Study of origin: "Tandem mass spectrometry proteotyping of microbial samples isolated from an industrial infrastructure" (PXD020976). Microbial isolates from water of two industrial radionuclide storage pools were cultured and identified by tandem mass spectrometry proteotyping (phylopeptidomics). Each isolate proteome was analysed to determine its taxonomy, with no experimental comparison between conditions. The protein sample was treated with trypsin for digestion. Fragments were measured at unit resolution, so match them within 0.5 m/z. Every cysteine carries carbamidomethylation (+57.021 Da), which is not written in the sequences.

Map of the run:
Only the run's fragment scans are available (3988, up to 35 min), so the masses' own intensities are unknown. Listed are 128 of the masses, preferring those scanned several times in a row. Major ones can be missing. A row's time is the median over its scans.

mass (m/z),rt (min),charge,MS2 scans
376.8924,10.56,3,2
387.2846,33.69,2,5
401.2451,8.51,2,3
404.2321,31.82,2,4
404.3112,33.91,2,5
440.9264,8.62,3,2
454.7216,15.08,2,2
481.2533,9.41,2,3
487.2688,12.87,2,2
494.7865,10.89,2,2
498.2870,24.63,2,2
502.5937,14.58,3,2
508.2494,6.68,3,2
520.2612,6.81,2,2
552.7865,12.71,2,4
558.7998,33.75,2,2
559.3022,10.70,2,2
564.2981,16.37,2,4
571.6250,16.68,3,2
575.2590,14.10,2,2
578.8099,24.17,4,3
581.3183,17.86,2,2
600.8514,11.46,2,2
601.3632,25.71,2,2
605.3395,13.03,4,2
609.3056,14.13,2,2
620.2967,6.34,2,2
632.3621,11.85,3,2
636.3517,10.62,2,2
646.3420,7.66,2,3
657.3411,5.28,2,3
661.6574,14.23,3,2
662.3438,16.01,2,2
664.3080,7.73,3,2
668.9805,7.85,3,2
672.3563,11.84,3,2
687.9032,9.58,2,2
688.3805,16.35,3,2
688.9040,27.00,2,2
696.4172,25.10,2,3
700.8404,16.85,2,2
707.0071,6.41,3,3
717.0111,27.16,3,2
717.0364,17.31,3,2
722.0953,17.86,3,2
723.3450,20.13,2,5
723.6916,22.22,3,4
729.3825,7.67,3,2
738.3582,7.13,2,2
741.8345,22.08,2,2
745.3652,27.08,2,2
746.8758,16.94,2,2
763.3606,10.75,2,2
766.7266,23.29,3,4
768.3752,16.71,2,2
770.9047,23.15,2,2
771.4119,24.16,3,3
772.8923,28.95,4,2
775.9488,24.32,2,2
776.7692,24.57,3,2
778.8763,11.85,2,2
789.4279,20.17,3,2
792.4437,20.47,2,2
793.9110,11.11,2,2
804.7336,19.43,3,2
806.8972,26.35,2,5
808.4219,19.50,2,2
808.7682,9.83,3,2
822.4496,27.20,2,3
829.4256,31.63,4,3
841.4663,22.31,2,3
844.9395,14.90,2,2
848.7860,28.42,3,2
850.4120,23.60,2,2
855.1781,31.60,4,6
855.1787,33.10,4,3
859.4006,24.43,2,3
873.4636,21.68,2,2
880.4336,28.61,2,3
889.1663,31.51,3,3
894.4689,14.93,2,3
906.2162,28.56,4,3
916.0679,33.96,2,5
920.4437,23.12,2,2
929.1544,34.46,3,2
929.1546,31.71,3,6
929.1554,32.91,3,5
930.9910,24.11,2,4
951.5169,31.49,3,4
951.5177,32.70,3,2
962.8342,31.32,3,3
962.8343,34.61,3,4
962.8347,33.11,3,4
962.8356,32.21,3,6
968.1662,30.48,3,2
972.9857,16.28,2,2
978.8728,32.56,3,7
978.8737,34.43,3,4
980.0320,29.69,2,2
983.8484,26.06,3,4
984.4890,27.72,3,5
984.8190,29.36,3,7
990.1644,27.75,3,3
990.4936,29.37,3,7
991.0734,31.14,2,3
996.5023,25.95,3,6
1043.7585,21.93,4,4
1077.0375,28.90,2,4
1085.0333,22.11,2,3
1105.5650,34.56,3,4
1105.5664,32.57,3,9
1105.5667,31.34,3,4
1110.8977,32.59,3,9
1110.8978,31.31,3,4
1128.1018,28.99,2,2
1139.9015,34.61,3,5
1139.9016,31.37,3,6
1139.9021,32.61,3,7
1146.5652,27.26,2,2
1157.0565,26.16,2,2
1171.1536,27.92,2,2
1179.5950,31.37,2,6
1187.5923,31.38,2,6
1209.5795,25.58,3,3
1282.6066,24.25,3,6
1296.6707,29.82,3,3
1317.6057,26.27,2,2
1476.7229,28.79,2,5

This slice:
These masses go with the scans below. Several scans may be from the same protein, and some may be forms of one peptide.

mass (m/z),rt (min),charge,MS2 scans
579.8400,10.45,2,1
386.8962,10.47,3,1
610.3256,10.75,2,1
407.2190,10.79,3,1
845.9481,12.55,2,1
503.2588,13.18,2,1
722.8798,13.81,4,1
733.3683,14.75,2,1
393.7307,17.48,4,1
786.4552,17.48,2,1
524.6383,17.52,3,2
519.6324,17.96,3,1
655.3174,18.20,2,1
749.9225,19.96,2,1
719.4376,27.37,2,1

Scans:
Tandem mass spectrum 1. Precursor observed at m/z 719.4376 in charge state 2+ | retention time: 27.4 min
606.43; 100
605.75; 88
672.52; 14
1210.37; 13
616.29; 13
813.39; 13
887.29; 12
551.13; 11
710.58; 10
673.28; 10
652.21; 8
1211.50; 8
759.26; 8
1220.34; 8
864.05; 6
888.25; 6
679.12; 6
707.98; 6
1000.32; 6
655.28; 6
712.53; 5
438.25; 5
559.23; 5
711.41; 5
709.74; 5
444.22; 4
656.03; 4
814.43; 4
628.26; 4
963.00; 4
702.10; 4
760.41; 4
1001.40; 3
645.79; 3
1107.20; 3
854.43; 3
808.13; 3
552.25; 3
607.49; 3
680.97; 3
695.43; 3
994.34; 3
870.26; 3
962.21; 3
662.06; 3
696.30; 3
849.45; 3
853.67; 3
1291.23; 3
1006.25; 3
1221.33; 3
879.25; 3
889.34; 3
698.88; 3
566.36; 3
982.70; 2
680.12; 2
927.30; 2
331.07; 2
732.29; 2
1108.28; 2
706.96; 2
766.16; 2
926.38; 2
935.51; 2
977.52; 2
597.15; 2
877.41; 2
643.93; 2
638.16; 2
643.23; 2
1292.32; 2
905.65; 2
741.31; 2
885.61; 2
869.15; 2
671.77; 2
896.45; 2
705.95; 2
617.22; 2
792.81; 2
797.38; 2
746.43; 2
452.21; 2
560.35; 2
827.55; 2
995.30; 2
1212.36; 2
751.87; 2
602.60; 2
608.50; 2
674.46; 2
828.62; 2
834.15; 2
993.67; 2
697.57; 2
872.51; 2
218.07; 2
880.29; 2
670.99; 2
Annotation: 605.75 [y11++]; 672.52 [y6]; 1210.37 [y11]; 887.29 [y8]; 551.13 [b6]; 1211.50 [y11 M+1]; 759.26 [y7]; 888.25 [y8 M+1]; 679.12 [b7]; 1000.32 [y9]; 438.25 [b5]; 559.23 [y5]; 760.41 [y7 M+1]; 1001.40 [y9 M+1]; 552.25 [b6 M+1]; 994.34 [b10]; 870.26 [y8-NH3]; 879.25 [b9]; 680.12 [b7 M+1]; 331.07 [y3]; 766.16 [b8]; 560.35 [y5 M+1]; 995.30 [b10 M+1]; 880.29 [b9 M+1]
Possible sequences:
1. AGVPLLQSIDIIAK 0.99
From: Type II secretion system F family protein (GJQ57_23130, A0A7X2LD87, Ralstonia pickettii)

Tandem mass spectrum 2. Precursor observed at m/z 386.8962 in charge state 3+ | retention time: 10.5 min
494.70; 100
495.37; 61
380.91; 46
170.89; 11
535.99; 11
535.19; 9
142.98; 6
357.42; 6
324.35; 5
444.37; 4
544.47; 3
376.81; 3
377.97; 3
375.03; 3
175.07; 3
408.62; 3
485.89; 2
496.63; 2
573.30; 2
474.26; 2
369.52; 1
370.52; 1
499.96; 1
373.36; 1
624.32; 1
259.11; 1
Annotation: 494.70 [y9++]; 380.91 [prec-H2O+++]; 170.89 [b2]; 535.19 [y10-H2O++]; 142.98 [a2]; 444.37 [y8++]; 544.47 [y10++]; 408.62 [y7++]; 485.89 [y9-H2O++]
Possible sequences:
1. AVTAAVEELKK 0.99
From: Chaperonin GroEL (groL, A0A1C0XIF8, Ralstonia pickettii)

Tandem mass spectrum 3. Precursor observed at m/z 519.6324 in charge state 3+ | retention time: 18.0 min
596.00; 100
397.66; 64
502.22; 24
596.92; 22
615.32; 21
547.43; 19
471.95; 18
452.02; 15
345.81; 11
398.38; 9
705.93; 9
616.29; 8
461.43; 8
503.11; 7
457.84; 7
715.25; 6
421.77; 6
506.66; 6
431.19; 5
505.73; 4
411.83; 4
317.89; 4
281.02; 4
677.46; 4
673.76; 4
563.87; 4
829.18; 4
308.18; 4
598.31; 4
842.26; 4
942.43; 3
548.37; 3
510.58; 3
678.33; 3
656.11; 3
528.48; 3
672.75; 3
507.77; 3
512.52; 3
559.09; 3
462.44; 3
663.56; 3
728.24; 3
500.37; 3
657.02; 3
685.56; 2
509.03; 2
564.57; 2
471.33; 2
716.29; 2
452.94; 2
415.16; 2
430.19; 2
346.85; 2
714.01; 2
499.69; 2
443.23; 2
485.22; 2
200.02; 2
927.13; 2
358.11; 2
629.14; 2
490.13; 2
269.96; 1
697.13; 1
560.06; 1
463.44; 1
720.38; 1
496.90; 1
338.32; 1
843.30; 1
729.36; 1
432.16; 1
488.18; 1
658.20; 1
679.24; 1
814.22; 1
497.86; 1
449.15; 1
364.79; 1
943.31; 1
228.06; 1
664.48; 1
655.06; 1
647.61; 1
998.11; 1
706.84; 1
Annotation: 502.22 [y5]; 615.32 [y6]; 471.95 [b9++]; 705.93 [b14++]; 503.11 [y5 M+1]; 715.25 [b7]; 421.77 [y8++]; 431.19 [y4]; 563.87 [b11++]; 308.18 [y6++]; 942.43 [b9]; 528.48 [b10++]; 471.33 [y9++]; 716.29 [b7 M+1]; 432.16 [y4 M+1]; 943.31 [b9 M+1]
Possible sequences:
1. AKMVEGVNILANAVK 0.99
From: Chaperonin GroEL (groL, A0A1C0XIF8, Ralstonia pickettii)

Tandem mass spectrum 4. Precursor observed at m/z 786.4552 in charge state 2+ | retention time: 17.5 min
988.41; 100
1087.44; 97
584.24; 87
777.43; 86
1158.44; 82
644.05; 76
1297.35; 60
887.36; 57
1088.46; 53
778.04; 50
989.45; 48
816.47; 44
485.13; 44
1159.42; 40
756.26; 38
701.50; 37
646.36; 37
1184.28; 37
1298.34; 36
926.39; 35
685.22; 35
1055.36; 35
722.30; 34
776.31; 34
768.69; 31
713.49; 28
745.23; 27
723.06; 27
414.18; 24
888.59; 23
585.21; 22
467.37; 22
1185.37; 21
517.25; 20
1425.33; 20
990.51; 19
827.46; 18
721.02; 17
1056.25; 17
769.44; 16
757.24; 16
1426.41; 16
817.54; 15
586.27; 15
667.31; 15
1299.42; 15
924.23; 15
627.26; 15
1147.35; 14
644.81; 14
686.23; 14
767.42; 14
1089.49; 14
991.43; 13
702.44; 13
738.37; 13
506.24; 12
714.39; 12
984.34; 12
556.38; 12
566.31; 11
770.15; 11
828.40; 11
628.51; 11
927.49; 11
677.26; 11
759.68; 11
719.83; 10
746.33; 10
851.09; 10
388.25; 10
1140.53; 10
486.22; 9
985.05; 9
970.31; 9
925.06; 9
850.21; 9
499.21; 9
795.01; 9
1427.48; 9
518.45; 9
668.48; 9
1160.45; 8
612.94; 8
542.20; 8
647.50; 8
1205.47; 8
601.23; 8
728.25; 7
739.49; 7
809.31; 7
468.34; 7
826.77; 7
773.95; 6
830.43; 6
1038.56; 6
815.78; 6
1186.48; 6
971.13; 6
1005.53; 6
Annotation: 988.41 [y9]; 1087.44 [y10]; 584.24 [b6]; 777.43 [prec-H2O++]; 1158.44 [y11]; 644.05 [y12++]; 887.36 [y8]; 1088.46 [y10 M+1]; 989.45 [y9 M+1]; 816.47 [y7]; 485.13 [b5]; 1159.42 [y11 M+1]; 756.26 [b8]; 701.50 [y13++]; 646.36 [y5]; 926.39 [b10]; 685.22 [b7]; 1055.36 [b11]; 745.23 [y6]; 414.18 [b4]; 585.21 [b6 M+1]; 517.25 [y4]; 827.46 [b9]; 1056.25 [b11 M+1]; 757.24 [b8 M+1]; 817.54 [y7 M+1]; 667.31 [b7-H2O]; 686.23 [b7 M+1]; 828.40 [b9 M+1]; 927.49 [b10 M+1]; 746.33 [y6 M+1]; 388.25 [y3]; 1140.53 [y11-H2O]; 486.22 [b5 M+1]; 499.21 [y4-H2O]; 647.50 [y5 M+1]; 809.31 [b9-H2O]
Possible sequences:
1. GIDKAVTAAVEELKK 0.99
From: Chaperonin GroEL (groL, A0A1C0XIF8, Ralstonia pickettii)

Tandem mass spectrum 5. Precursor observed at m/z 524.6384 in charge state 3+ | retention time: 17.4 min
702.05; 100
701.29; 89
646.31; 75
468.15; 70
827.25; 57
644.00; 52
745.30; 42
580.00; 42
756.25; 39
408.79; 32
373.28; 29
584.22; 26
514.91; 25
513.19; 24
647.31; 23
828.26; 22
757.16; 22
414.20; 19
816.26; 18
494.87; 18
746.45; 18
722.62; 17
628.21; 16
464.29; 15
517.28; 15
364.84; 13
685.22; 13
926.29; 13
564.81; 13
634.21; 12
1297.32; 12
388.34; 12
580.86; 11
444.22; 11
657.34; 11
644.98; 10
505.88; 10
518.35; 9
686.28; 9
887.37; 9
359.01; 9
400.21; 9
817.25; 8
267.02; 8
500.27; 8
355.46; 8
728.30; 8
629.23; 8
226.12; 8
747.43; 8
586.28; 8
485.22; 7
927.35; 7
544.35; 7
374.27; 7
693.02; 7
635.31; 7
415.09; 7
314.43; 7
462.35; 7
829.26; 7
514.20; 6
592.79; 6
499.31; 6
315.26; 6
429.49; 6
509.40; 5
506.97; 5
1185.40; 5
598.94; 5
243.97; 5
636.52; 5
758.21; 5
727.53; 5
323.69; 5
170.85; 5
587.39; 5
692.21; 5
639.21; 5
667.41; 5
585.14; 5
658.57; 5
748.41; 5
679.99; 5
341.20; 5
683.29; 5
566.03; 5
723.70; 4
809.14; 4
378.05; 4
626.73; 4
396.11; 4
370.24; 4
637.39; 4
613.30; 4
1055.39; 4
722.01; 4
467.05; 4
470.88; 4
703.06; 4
Same neutral mass as scan 4, in a different charge state and at about the same time. The peaks in common include that scan's y3, y4, y5, y6, y7, y8, y12++ and y13++.
Annotation: 701.29 [y13++]; 646.31 [y5]; 468.15 [y13+++ or b5-NH3]; 827.25 [b9]; 644.00 [y12++]; 745.30 [y6]; 580.00 [y11++]; 756.25 [b8]; 408.79 [y7++]; 373.28 [y6++]; 584.22 [b6]; 647.31 [y5 M+1]; 828.26 [b9 M+1]; 757.16 [b8 M+1]; 414.20 [b4 or b9++]; 816.26 [y7]; 494.87 [y9++]; 746.45 [y6 M+1]; 628.21 [y5-H2O]; 517.28 [y4]; 685.22 [b7]; 926.29 [b10]; 388.34 [y3]; 444.22 [y8++]; 505.88 [y14+++]; 887.37 [y8]; 817.25 [y7 M+1]; 500.27 [y4-NH3]; 485.22 [b5]; 927.35 [b10 M+1]; 544.35 [y10++]; 592.79 [b12++]; 170.85 [b2]; 585.14 [b6 M+1]; 396.11 [b4-H2O]; 1055.39 [b11]
Possible sequences:
1. GIDKAVTAAVEELKK 0.99
From: Chaperonin GroEL (groL, A0A1C0XIF8, Ralstonia pickettii)

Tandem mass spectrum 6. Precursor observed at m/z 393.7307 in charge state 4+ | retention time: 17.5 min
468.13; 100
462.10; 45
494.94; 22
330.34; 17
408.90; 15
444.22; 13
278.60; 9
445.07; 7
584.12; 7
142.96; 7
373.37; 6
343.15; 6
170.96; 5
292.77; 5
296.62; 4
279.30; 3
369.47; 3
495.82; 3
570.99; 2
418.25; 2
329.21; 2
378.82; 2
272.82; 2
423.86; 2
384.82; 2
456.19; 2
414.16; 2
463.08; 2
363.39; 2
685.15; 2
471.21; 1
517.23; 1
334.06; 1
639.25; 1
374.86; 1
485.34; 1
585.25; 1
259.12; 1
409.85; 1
The same neutral mass as scan 5, at another charge and at about the same time. Shared peaks include that scan's b2, y6++, y7++, y8++ and y9++.
Annotation: 468.13 [y13+++]; 462.10 [y13-H2O+++]; 494.94 [y9++]; 330.34 [y9+++]; 408.90 [y7++]; 444.22 [y8++]; 373.37 [y6++]; 343.15 [b7++]; 170.96 [b2]; 292.77 [b6++]; 378.82 [b8++]
Possible sequences:
1. GIDKAVTAAVEELKK 0.99
From: Chaperonin GroEL (groL, A0A1C0XIF8, Ralstonia pickettii)

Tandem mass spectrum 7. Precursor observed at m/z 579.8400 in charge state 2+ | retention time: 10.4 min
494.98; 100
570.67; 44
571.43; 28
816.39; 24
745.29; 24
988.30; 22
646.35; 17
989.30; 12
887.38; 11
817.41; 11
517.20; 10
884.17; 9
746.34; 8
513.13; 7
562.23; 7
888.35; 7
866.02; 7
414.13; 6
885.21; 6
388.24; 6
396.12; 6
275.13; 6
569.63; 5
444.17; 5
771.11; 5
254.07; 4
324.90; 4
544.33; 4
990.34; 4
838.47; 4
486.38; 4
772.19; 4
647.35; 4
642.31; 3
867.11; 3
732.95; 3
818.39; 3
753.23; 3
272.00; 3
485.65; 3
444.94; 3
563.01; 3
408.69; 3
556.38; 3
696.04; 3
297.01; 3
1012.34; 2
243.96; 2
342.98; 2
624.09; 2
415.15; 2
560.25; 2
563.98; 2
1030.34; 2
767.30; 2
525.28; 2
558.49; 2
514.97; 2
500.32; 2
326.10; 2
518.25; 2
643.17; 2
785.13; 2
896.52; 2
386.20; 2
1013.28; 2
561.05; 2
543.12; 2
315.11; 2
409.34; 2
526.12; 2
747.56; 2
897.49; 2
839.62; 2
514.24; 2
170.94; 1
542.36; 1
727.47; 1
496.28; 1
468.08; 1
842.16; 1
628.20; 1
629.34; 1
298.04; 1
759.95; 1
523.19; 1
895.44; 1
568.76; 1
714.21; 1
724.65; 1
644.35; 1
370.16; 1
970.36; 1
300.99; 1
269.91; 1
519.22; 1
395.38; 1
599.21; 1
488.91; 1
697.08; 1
Same neutral mass as scan 2, at another charge and at about the same time. Recurring here: that scan's y7++, y8++, y9++ and y10++.
Annotation: 494.98 [y9++]; 570.67 [prec-H2O++]; 816.39 [y7]; 745.29 [y6]; 988.30 [y9]; 646.35 [y5]; 989.30 [y9 M+1]; 887.38 [y8]; 817.41 [y7 M+1]; 517.20 [y4]; 884.17 [b9]; 746.34 [y6 M+1]; 513.13 [b6]; 888.35 [y8 M+1]; 414.13 [b5]; 885.21 [b9 M+1]; 388.24 [y3]; 396.12 [b5-H2O]; 275.13 [y2]; 444.17 [y8++]; 254.07 [b3-H2O]; 544.33 [y10++]; 647.35 [y5 M+1]; 642.31 [b7]; 753.23 [b8-H2O]; 272.00 [b3]; 408.69 [y7++]; 243.96 [a3]; 342.98 [b4]; 415.15 [b5 M+1]; 518.25 [y4 M+1]; 643.17 [b7 M+1]; 514.24 [b6 M+1]
Possible sequences:
1. AVTAAVEELKK 0.99
From: Chaperonin GroEL (groL, A0A1C0XIF8, Ralstonia pickettii)

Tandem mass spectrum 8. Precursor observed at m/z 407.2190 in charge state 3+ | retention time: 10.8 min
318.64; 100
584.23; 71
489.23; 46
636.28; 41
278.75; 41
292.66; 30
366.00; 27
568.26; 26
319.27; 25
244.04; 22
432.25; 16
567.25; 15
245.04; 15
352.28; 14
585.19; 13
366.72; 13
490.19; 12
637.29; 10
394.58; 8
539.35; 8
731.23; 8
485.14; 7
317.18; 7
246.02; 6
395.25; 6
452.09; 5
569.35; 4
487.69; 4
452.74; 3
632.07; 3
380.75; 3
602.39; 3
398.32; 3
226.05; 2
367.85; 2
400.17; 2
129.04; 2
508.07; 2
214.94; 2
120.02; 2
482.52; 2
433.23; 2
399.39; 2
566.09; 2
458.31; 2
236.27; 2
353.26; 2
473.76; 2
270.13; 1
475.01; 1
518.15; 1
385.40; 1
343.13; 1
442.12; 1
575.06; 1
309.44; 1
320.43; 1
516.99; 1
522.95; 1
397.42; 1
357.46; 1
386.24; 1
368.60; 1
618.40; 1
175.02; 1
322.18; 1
Annotation: 318.64 [y6++]; 584.23 [b6]; 489.23 [y5]; 636.28 [y6]; 292.66 [b6++]; 366.00 [b7++]; 432.25 [y4]; 567.25 [b6-NH3]; 585.19 [b6 M+1]; 490.19 [y5 M+1]; 637.29 [y6 M+1]; 394.58 [b8++]; 539.35 [y10++]; 731.23 [b7]; 485.14 [b5]; 317.18 [y3]; 452.09 [b9++]; 487.69 [b10++]; 433.23 [y4 M+1]
Possible sequences:
1. AAKDVVFGDAAR 0.99
From: Chaperonin GroEL (groL, A0A1C0XIF8, Ralstonia pickettii)

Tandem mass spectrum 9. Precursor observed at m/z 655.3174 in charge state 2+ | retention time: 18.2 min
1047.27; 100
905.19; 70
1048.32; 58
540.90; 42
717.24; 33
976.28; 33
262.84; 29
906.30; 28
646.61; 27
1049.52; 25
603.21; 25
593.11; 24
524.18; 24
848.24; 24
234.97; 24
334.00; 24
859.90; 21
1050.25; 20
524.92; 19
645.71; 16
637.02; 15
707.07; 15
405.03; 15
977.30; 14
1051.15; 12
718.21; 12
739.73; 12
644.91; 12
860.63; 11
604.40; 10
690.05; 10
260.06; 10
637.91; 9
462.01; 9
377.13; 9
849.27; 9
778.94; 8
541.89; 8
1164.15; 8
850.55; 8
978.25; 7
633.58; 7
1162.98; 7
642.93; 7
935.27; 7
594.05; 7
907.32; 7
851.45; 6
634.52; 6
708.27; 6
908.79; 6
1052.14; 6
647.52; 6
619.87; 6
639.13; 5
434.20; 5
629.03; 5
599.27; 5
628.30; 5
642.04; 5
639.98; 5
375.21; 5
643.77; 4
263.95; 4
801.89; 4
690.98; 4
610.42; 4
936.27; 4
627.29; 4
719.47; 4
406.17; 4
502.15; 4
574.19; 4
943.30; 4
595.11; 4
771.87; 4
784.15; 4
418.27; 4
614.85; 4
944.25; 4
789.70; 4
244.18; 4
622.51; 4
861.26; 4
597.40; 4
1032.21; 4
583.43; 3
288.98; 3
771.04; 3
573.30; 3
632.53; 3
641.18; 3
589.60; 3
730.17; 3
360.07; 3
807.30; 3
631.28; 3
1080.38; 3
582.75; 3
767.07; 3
Annotation: 1047.27 [y10]; 905.19 [y8]; 1048.32 [y10 M+1]; 717.24 [y6]; 976.28 [y9]; 262.84 [b2]; 906.30 [y8 M+1]; 603.21 [y5]; 593.11 [b6]; 524.18 [y10++]; 848.24 [y7]; 234.97 [a2]; 334.00 [b3]; 1050.25 [b10]; 707.07 [b7]; 405.03 [b4]; 977.30 [y9 M+1]; 1051.15 [b10 M+1]; 718.21 [y6 M+1]; 604.40 [y5 M+1]; 690.05 [b7-NH3]; 260.06 [y2]; 462.01 [b5]; 377.13 [a4]; 849.27 [y7 M+1]; 935.27 [b9]; 594.05 [b6 M+1]; 690.98 [b7-NH3 M+1]; 936.27 [b9 M+1]; 406.17 [b4 M+1]; 1032.21 [b10-H2O]
Possible sequences:
1. YVAAGMNPMDLK 0.99
From: Chaperonin GroEL (groL, A0A1C0XIF8, Ralstonia pickettii)

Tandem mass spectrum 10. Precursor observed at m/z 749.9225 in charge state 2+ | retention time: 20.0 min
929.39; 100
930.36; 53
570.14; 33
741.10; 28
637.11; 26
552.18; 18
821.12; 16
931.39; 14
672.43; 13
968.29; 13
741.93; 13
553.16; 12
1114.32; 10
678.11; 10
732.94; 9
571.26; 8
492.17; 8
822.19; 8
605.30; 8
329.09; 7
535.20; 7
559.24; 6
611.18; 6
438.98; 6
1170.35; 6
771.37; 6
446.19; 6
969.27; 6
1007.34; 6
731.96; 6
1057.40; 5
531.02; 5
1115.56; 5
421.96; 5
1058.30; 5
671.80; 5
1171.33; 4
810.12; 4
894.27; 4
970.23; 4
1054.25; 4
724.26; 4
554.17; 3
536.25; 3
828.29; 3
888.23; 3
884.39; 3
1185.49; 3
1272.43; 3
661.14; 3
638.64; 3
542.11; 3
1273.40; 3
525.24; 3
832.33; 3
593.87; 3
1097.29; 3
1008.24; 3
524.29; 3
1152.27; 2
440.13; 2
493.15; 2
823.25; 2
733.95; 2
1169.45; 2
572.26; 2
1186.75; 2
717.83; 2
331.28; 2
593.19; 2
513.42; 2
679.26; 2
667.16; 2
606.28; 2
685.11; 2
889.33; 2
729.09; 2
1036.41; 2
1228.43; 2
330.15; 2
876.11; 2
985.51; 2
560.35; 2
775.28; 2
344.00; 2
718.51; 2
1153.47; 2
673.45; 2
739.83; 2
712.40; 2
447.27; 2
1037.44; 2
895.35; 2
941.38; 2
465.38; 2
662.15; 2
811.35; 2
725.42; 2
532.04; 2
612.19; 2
Annotation: 929.39 [y9]; 930.36 [y9 M+1]; 570.14 [b6]; 741.10 [prec-H2O++]; 637.11 [y13++]; 552.18 [b6-H2O]; 1114.32 [y11]; 571.26 [b6 M+1]; 492.17 [y4]; 605.30 [y5]; 329.09 [y3]; 1007.34 [b11]; 1057.40 [y10]; 894.27 [b10]; 724.26 [b8]; 1185.49 [y12]; 1272.43 [y13]; 1273.40 [y13 M+1]; 832.33 [y8]; 1008.24 [b11 M+1]; 493.15 [y4 M+1]; 667.16 [b7]; 606.28 [y5 M+1]; 895.35 [b10 M+1]; 725.42 [b8 M+1]
Possible sequences:
1. LLSAGQPGGLLYGPR 0.99
From: Lipoprotein (C0Q88_08695, A0A2N4TQT6, Ralstonia pickettii)

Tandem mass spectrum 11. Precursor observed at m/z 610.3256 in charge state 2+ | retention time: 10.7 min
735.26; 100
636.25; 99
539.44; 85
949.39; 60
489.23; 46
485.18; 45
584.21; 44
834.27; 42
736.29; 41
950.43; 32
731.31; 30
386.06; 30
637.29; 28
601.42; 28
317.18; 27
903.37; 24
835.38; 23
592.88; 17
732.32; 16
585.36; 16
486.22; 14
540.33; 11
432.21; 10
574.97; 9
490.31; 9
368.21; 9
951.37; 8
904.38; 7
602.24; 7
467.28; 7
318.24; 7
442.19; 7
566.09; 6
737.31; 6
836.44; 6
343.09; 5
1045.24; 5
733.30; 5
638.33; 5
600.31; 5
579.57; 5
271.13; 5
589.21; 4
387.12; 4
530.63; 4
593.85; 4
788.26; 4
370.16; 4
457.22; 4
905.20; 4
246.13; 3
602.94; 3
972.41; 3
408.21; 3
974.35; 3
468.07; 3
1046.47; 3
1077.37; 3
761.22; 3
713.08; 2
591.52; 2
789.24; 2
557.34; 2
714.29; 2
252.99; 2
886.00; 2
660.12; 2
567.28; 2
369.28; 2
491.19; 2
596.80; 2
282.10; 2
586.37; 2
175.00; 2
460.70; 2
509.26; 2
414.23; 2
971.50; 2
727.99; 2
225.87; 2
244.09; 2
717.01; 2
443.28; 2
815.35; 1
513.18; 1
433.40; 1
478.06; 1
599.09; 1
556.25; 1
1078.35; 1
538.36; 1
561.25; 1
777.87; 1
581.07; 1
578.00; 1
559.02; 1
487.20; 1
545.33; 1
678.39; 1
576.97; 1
The same neutral mass as scan 8, in a different charge state and at about the same time. Recurring here: scan 8's b5, b6, b7, y3, y4, y5, y6 and y10++.
Annotation: 735.26 [y7]; 636.25 [y6]; 539.44 [y10++]; 949.39 [y9]; 489.23 [y5]; 485.18 [b5]; 584.21 [b6]; 834.27 [y8]; 736.29 [y7 M+1]; 950.43 [y9 M+1]; 731.31 [b7]; 386.06 [b4]; 637.29 [y6 M+1]; 601.42 [prec-H2O++]; 317.18 [y3]; 903.37 [b9]; 835.38 [y8 M+1]; 732.32 [b7 M+1]; 585.36 [b6 M+1]; 486.22 [b5 M+1]; 432.21 [y4]; 574.97 [y11++]; 490.31 [y5 M+1]; 368.21 [b4-H2O or y7++]; 904.38 [b9 M+1]; 467.28 [b5-H2O]; 271.13 [b3]; 387.12 [b4 M+1]; 788.26 [b8]; 457.22 [a5]; 246.13 [y2]; 974.35 [b10]; 789.24 [b8 M+1]; 433.40 [y4 M+1]
Possible sequences:
1. AAKDVVFGDAAR 0.99
From: Chaperonin GroEL (groL, A0A1C0XIF8, Ralstonia pickettii)

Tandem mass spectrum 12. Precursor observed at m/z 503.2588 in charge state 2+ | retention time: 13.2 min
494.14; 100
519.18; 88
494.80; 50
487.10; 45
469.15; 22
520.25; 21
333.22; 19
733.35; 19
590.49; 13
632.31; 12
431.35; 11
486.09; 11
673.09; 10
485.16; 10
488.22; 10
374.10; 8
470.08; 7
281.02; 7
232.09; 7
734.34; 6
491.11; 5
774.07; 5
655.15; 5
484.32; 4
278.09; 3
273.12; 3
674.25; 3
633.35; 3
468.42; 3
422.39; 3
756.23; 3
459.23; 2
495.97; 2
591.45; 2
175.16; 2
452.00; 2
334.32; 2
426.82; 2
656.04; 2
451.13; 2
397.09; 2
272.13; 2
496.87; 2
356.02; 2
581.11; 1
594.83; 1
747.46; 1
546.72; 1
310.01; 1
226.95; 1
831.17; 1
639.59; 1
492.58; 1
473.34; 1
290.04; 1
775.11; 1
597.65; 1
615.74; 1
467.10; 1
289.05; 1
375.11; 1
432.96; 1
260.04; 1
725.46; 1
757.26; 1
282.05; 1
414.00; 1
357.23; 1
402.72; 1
Annotation: 494.14 [prec-H2O++]; 519.18 [y4]; 487.10 [b5]; 469.15 [b5-H2O]; 520.25 [y4 M+1]; 333.22 [y3]; 733.35 [y6]; 632.31 [y5]; 431.35 [y7++]; 488.22 [b5 M+1]; 374.10 [b4]; 232.09 [y2]; 734.34 [y6 M+1]; 273.12 [b3]; 633.35 [y5 M+1]; 756.23 [b7-H2O]; 459.23 [a5]; 175.16 [y1]; 375.11 [b4 M+1]
Possible sequences:
1. SGQTLWTGR 0.99
From: Lipoprotein (C0Q88_08695, A0A2N4TQT6, Ralstonia pickettii)

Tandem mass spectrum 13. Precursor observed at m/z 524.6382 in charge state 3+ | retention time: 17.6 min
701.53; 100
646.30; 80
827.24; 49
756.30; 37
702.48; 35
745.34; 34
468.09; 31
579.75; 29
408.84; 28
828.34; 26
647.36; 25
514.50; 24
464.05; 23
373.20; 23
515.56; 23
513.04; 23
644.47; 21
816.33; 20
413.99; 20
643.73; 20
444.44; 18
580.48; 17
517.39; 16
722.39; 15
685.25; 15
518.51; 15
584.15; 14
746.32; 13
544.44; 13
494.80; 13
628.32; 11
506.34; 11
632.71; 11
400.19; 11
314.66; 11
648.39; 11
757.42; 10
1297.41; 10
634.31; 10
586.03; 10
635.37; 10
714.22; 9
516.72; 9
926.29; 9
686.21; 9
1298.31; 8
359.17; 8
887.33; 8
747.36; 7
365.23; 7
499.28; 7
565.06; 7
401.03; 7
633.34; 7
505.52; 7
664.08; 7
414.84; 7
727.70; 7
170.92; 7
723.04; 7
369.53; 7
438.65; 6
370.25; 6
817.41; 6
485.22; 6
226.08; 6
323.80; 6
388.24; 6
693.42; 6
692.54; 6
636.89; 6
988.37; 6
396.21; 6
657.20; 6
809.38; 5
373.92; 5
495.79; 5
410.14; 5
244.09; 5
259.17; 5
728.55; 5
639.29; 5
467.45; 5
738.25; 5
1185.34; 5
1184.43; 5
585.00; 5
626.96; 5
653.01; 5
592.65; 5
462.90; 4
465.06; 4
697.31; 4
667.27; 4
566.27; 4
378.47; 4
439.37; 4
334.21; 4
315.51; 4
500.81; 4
The same precursor as scan 5 and at about the same time. The peaks in common include that scan's y7++, y8, y8++, y9++, y10++, y11++, y12++ and y13++.
Annotation: 701.53 [y13++]; 646.30 [y5]; 827.24 [b9]; 756.30 [b8]; 745.34 [y6]; 468.09 [y13+++ or b5-NH3]; 579.75 [y11++]; 408.84 [y7++]; 828.34 [b9 M+1]; 647.36 [y5 M+1]; 464.05 [b10++]; 373.20 [y6++]; 816.33 [y7]; 413.99 [b9++ or b4]; 643.73 [y12++]; 444.44 [y8++]; 685.25 [b7]; 746.32 [y6 M+1]; 544.44 [y10++]; 494.80 [y9++]; 628.32 [y5-H2O]; 757.42 [b8 M+1]; 926.29 [b10]; 686.21 [b7 M+1]; 887.33 [y8]; 499.28 [y4-H2O]; 170.92 [b2]; 817.41 [y7 M+1]; 485.22 [b5]; 388.24 [y3]; 988.37 [y9]; 809.38 [b9-H2O]; 738.25 [b8-H2O]; 1184.43 [b12]; 592.65 [b12++]; 667.27 [b7-H2O]
Possible sequences:
1. GIDKAVTAAVEELKK 0.99
From: Chaperonin GroEL (groL, A0A1C0XIF8, Ralstonia pickettii)

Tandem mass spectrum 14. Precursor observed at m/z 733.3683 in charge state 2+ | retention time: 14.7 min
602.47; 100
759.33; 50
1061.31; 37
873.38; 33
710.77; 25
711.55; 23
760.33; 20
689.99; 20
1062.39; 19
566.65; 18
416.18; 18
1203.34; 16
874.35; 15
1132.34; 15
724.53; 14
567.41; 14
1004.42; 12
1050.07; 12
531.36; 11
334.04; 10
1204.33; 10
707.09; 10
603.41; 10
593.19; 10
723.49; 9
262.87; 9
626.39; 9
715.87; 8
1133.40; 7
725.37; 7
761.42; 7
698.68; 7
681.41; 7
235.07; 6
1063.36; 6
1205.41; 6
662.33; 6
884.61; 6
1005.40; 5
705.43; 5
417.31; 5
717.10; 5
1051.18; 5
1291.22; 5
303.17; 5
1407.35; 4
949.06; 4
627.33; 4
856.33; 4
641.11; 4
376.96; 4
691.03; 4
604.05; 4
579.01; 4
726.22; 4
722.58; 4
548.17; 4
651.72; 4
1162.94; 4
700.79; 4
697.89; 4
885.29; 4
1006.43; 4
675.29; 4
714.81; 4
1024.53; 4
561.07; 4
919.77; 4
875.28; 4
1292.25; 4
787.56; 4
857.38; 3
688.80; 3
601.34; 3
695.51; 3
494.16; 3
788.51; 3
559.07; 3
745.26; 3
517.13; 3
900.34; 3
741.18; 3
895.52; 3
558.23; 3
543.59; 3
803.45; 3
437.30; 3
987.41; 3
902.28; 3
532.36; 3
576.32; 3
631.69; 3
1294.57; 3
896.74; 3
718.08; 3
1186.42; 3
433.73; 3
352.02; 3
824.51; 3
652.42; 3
Relative to scan 9, this peptide measures about 156.10 Da heavier. Recurring here: scan 9's b2, b3, b6 and b7. Moved by the same mass: scan 9's y2 to 416.18 (y3 here), y5 to 759.33 (y6 here), y6 to 873.38 (y7 here), y7 to 1004.42 (y8 here), y8 to 1061.31 (y9 here).
Annotation: 602.47 [y11++]; 759.33 [y6]; 1061.31 [y9]; 873.38 [y7]; 760.33 [y6 M+1]; 1062.39 [y9 M+1]; 566.65 [y10++]; 416.18 [y3]; 1203.34 [y11]; 874.35 [y7 M+1]; 1132.34 [y10]; 724.53 [prec-H2O++]; 1004.42 [y8]; 531.36 [y4 or y9++]; 334.04 [b3]; 1204.33 [y11 M+1]; 707.09 [b7]; 593.19 [b6]; 262.87 [b2]; 1133.40 [y10 M+1]; 235.07 [a2]; 662.33 [y5]; 1005.40 [y8 M+1]; 417.31 [y3 M+1]; 303.17 [y2]; 856.33 [y7-NH3]; 987.41 [y8-NH3]; 1186.42 [y11-NH3]
Possible sequences:
1. YVAAGMNPMDLKR 0.99
From: Chaperonin GroEL (groL, A0A1C0XIF8, Ralstonia pickettii)

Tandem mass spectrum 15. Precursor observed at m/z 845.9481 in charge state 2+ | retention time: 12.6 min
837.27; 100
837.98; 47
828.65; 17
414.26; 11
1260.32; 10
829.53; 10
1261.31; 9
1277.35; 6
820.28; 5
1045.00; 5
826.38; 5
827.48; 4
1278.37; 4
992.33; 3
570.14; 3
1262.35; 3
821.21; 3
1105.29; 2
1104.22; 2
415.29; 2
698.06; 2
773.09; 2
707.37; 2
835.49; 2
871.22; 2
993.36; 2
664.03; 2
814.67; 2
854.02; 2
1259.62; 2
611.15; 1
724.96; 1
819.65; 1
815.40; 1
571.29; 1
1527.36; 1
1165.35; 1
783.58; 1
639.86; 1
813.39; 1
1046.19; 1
Annotation: 414.26 [y4]; 1260.32 [b13-NH3]; 1261.31 [b13-NH3 M+1]; 1277.35 [b13]; 820.28 [y8]; 992.33 [y10]; 570.14 [y6]; 821.21 [y8 M+1]; 1104.22 [b11-NH3]; 415.29 [y4 M+1]; 871.22 [b9]; 993.36 [y10 M+1]; 571.29 [y6 M+1]
Possible sequences:
1. QNGLNTAGDIHGVPVAK 0.99
From: Lipoprotein (C0Q88_08695, A0A2N4TQT6, Ralstonia pickettii)

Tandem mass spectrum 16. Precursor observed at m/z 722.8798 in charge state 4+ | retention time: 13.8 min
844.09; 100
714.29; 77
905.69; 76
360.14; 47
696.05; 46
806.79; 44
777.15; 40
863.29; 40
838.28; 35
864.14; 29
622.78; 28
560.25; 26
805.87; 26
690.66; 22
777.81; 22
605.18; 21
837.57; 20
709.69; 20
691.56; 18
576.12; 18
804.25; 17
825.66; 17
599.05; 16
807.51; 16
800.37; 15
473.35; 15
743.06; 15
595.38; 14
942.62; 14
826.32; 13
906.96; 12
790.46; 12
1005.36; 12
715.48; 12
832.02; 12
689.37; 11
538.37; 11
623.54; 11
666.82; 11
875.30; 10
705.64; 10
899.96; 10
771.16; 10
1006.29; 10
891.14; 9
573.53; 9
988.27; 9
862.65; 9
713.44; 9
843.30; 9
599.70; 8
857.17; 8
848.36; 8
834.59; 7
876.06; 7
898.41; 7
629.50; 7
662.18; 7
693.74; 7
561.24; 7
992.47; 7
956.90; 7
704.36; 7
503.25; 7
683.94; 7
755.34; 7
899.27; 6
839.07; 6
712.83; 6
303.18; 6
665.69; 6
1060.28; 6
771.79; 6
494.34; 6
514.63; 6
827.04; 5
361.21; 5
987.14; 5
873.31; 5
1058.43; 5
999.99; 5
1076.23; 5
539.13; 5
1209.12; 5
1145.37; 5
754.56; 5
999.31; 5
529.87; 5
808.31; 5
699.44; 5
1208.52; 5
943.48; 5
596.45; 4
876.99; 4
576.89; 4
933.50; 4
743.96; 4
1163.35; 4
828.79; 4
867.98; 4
Annotation: 844.09 [b25+++]; 905.69 [b27+++]; 360.14 [y3]; 696.05 [b21+++]; 806.79 [b16++]; 777.15 [b23+++]; 863.29 [b17++]; 560.25 [y5]; 605.18 [b18+++]; 576.12 [b17+++]; 804.25 [y7]; 473.35 [y4]; 743.06 [b14++]; 942.62 [b19++]; 906.96 [b18++]; 1005.36 [y9]; 689.37 [y6]; 666.82 [b20+++]; 1006.29 [y9 M+1]; 561.24 [y5 M+1]; 303.18 [y2]; 361.21 [y3 M+1]; 873.31 [y8-H2O]; 1058.43 [y10-H2O]; 1208.52 [b24++]; 1163.35 [y11]
Possible sequences:
1. ISKPTTTSKEIAQVGAISANSDESIGQR 0.99
From: Chaperonin GroEL (groL, A0A1C0XIF8, Ralstonia pickettii)

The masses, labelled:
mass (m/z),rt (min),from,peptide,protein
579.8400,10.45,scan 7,AVTAAVEELKK,groL
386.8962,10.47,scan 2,AVTAAVEELKK,groL
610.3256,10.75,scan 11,AAKDVVFGDAAR,groL
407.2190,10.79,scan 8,AAKDVVFGDAAR,groL
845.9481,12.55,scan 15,QNGLNTAGDIHGVPVAK,Lipoprotein (A0A2N4TQT6)
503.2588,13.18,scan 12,SGQTLWTGR,Lipoprotein (A0A2N4TQT6)
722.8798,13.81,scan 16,ISKPTTTSKEIAQVGAISANSDESIGQR,groL
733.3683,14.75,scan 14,YVAAGMNPMDLKR,groL
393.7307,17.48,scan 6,GIDKAVTAAVEELKK,groL
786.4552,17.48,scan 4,GIDKAVTAAVEELKK,groL
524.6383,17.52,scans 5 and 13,GIDKAVTAAVEELKK,groL
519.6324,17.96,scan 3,AKMVEGVNILANAVK,groL
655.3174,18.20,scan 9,YVAAGMNPMDLK,groL
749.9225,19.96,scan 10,LLSAGQPGGLLYGPR,Lipoprotein (A0A2N4TQT6)
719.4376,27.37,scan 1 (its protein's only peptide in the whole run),AGVPLLQSIDIIAK,Type II secretion system F family protein (A0A7X2LD87) (rests on one peptide)

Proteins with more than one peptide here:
- Scans 2, 3, 4, 5, 6, 7, 8, 9, 11, 13, 14 and 16: 7 peptides of Chaperonin GroEL (groL, A0A1C0XIF8, Ralstonia pickettii). These scans cover residues 2-28 and 106-161 of its 547 residues.
- Scans 10, 12 and 15: 3 peptides of Lipoprotein (C0Q88_08695, A0A2N4TQT6, Ralstonia pickettii). These scans cover residues 86-102, 144-152 and 199-213 of its 220 residues.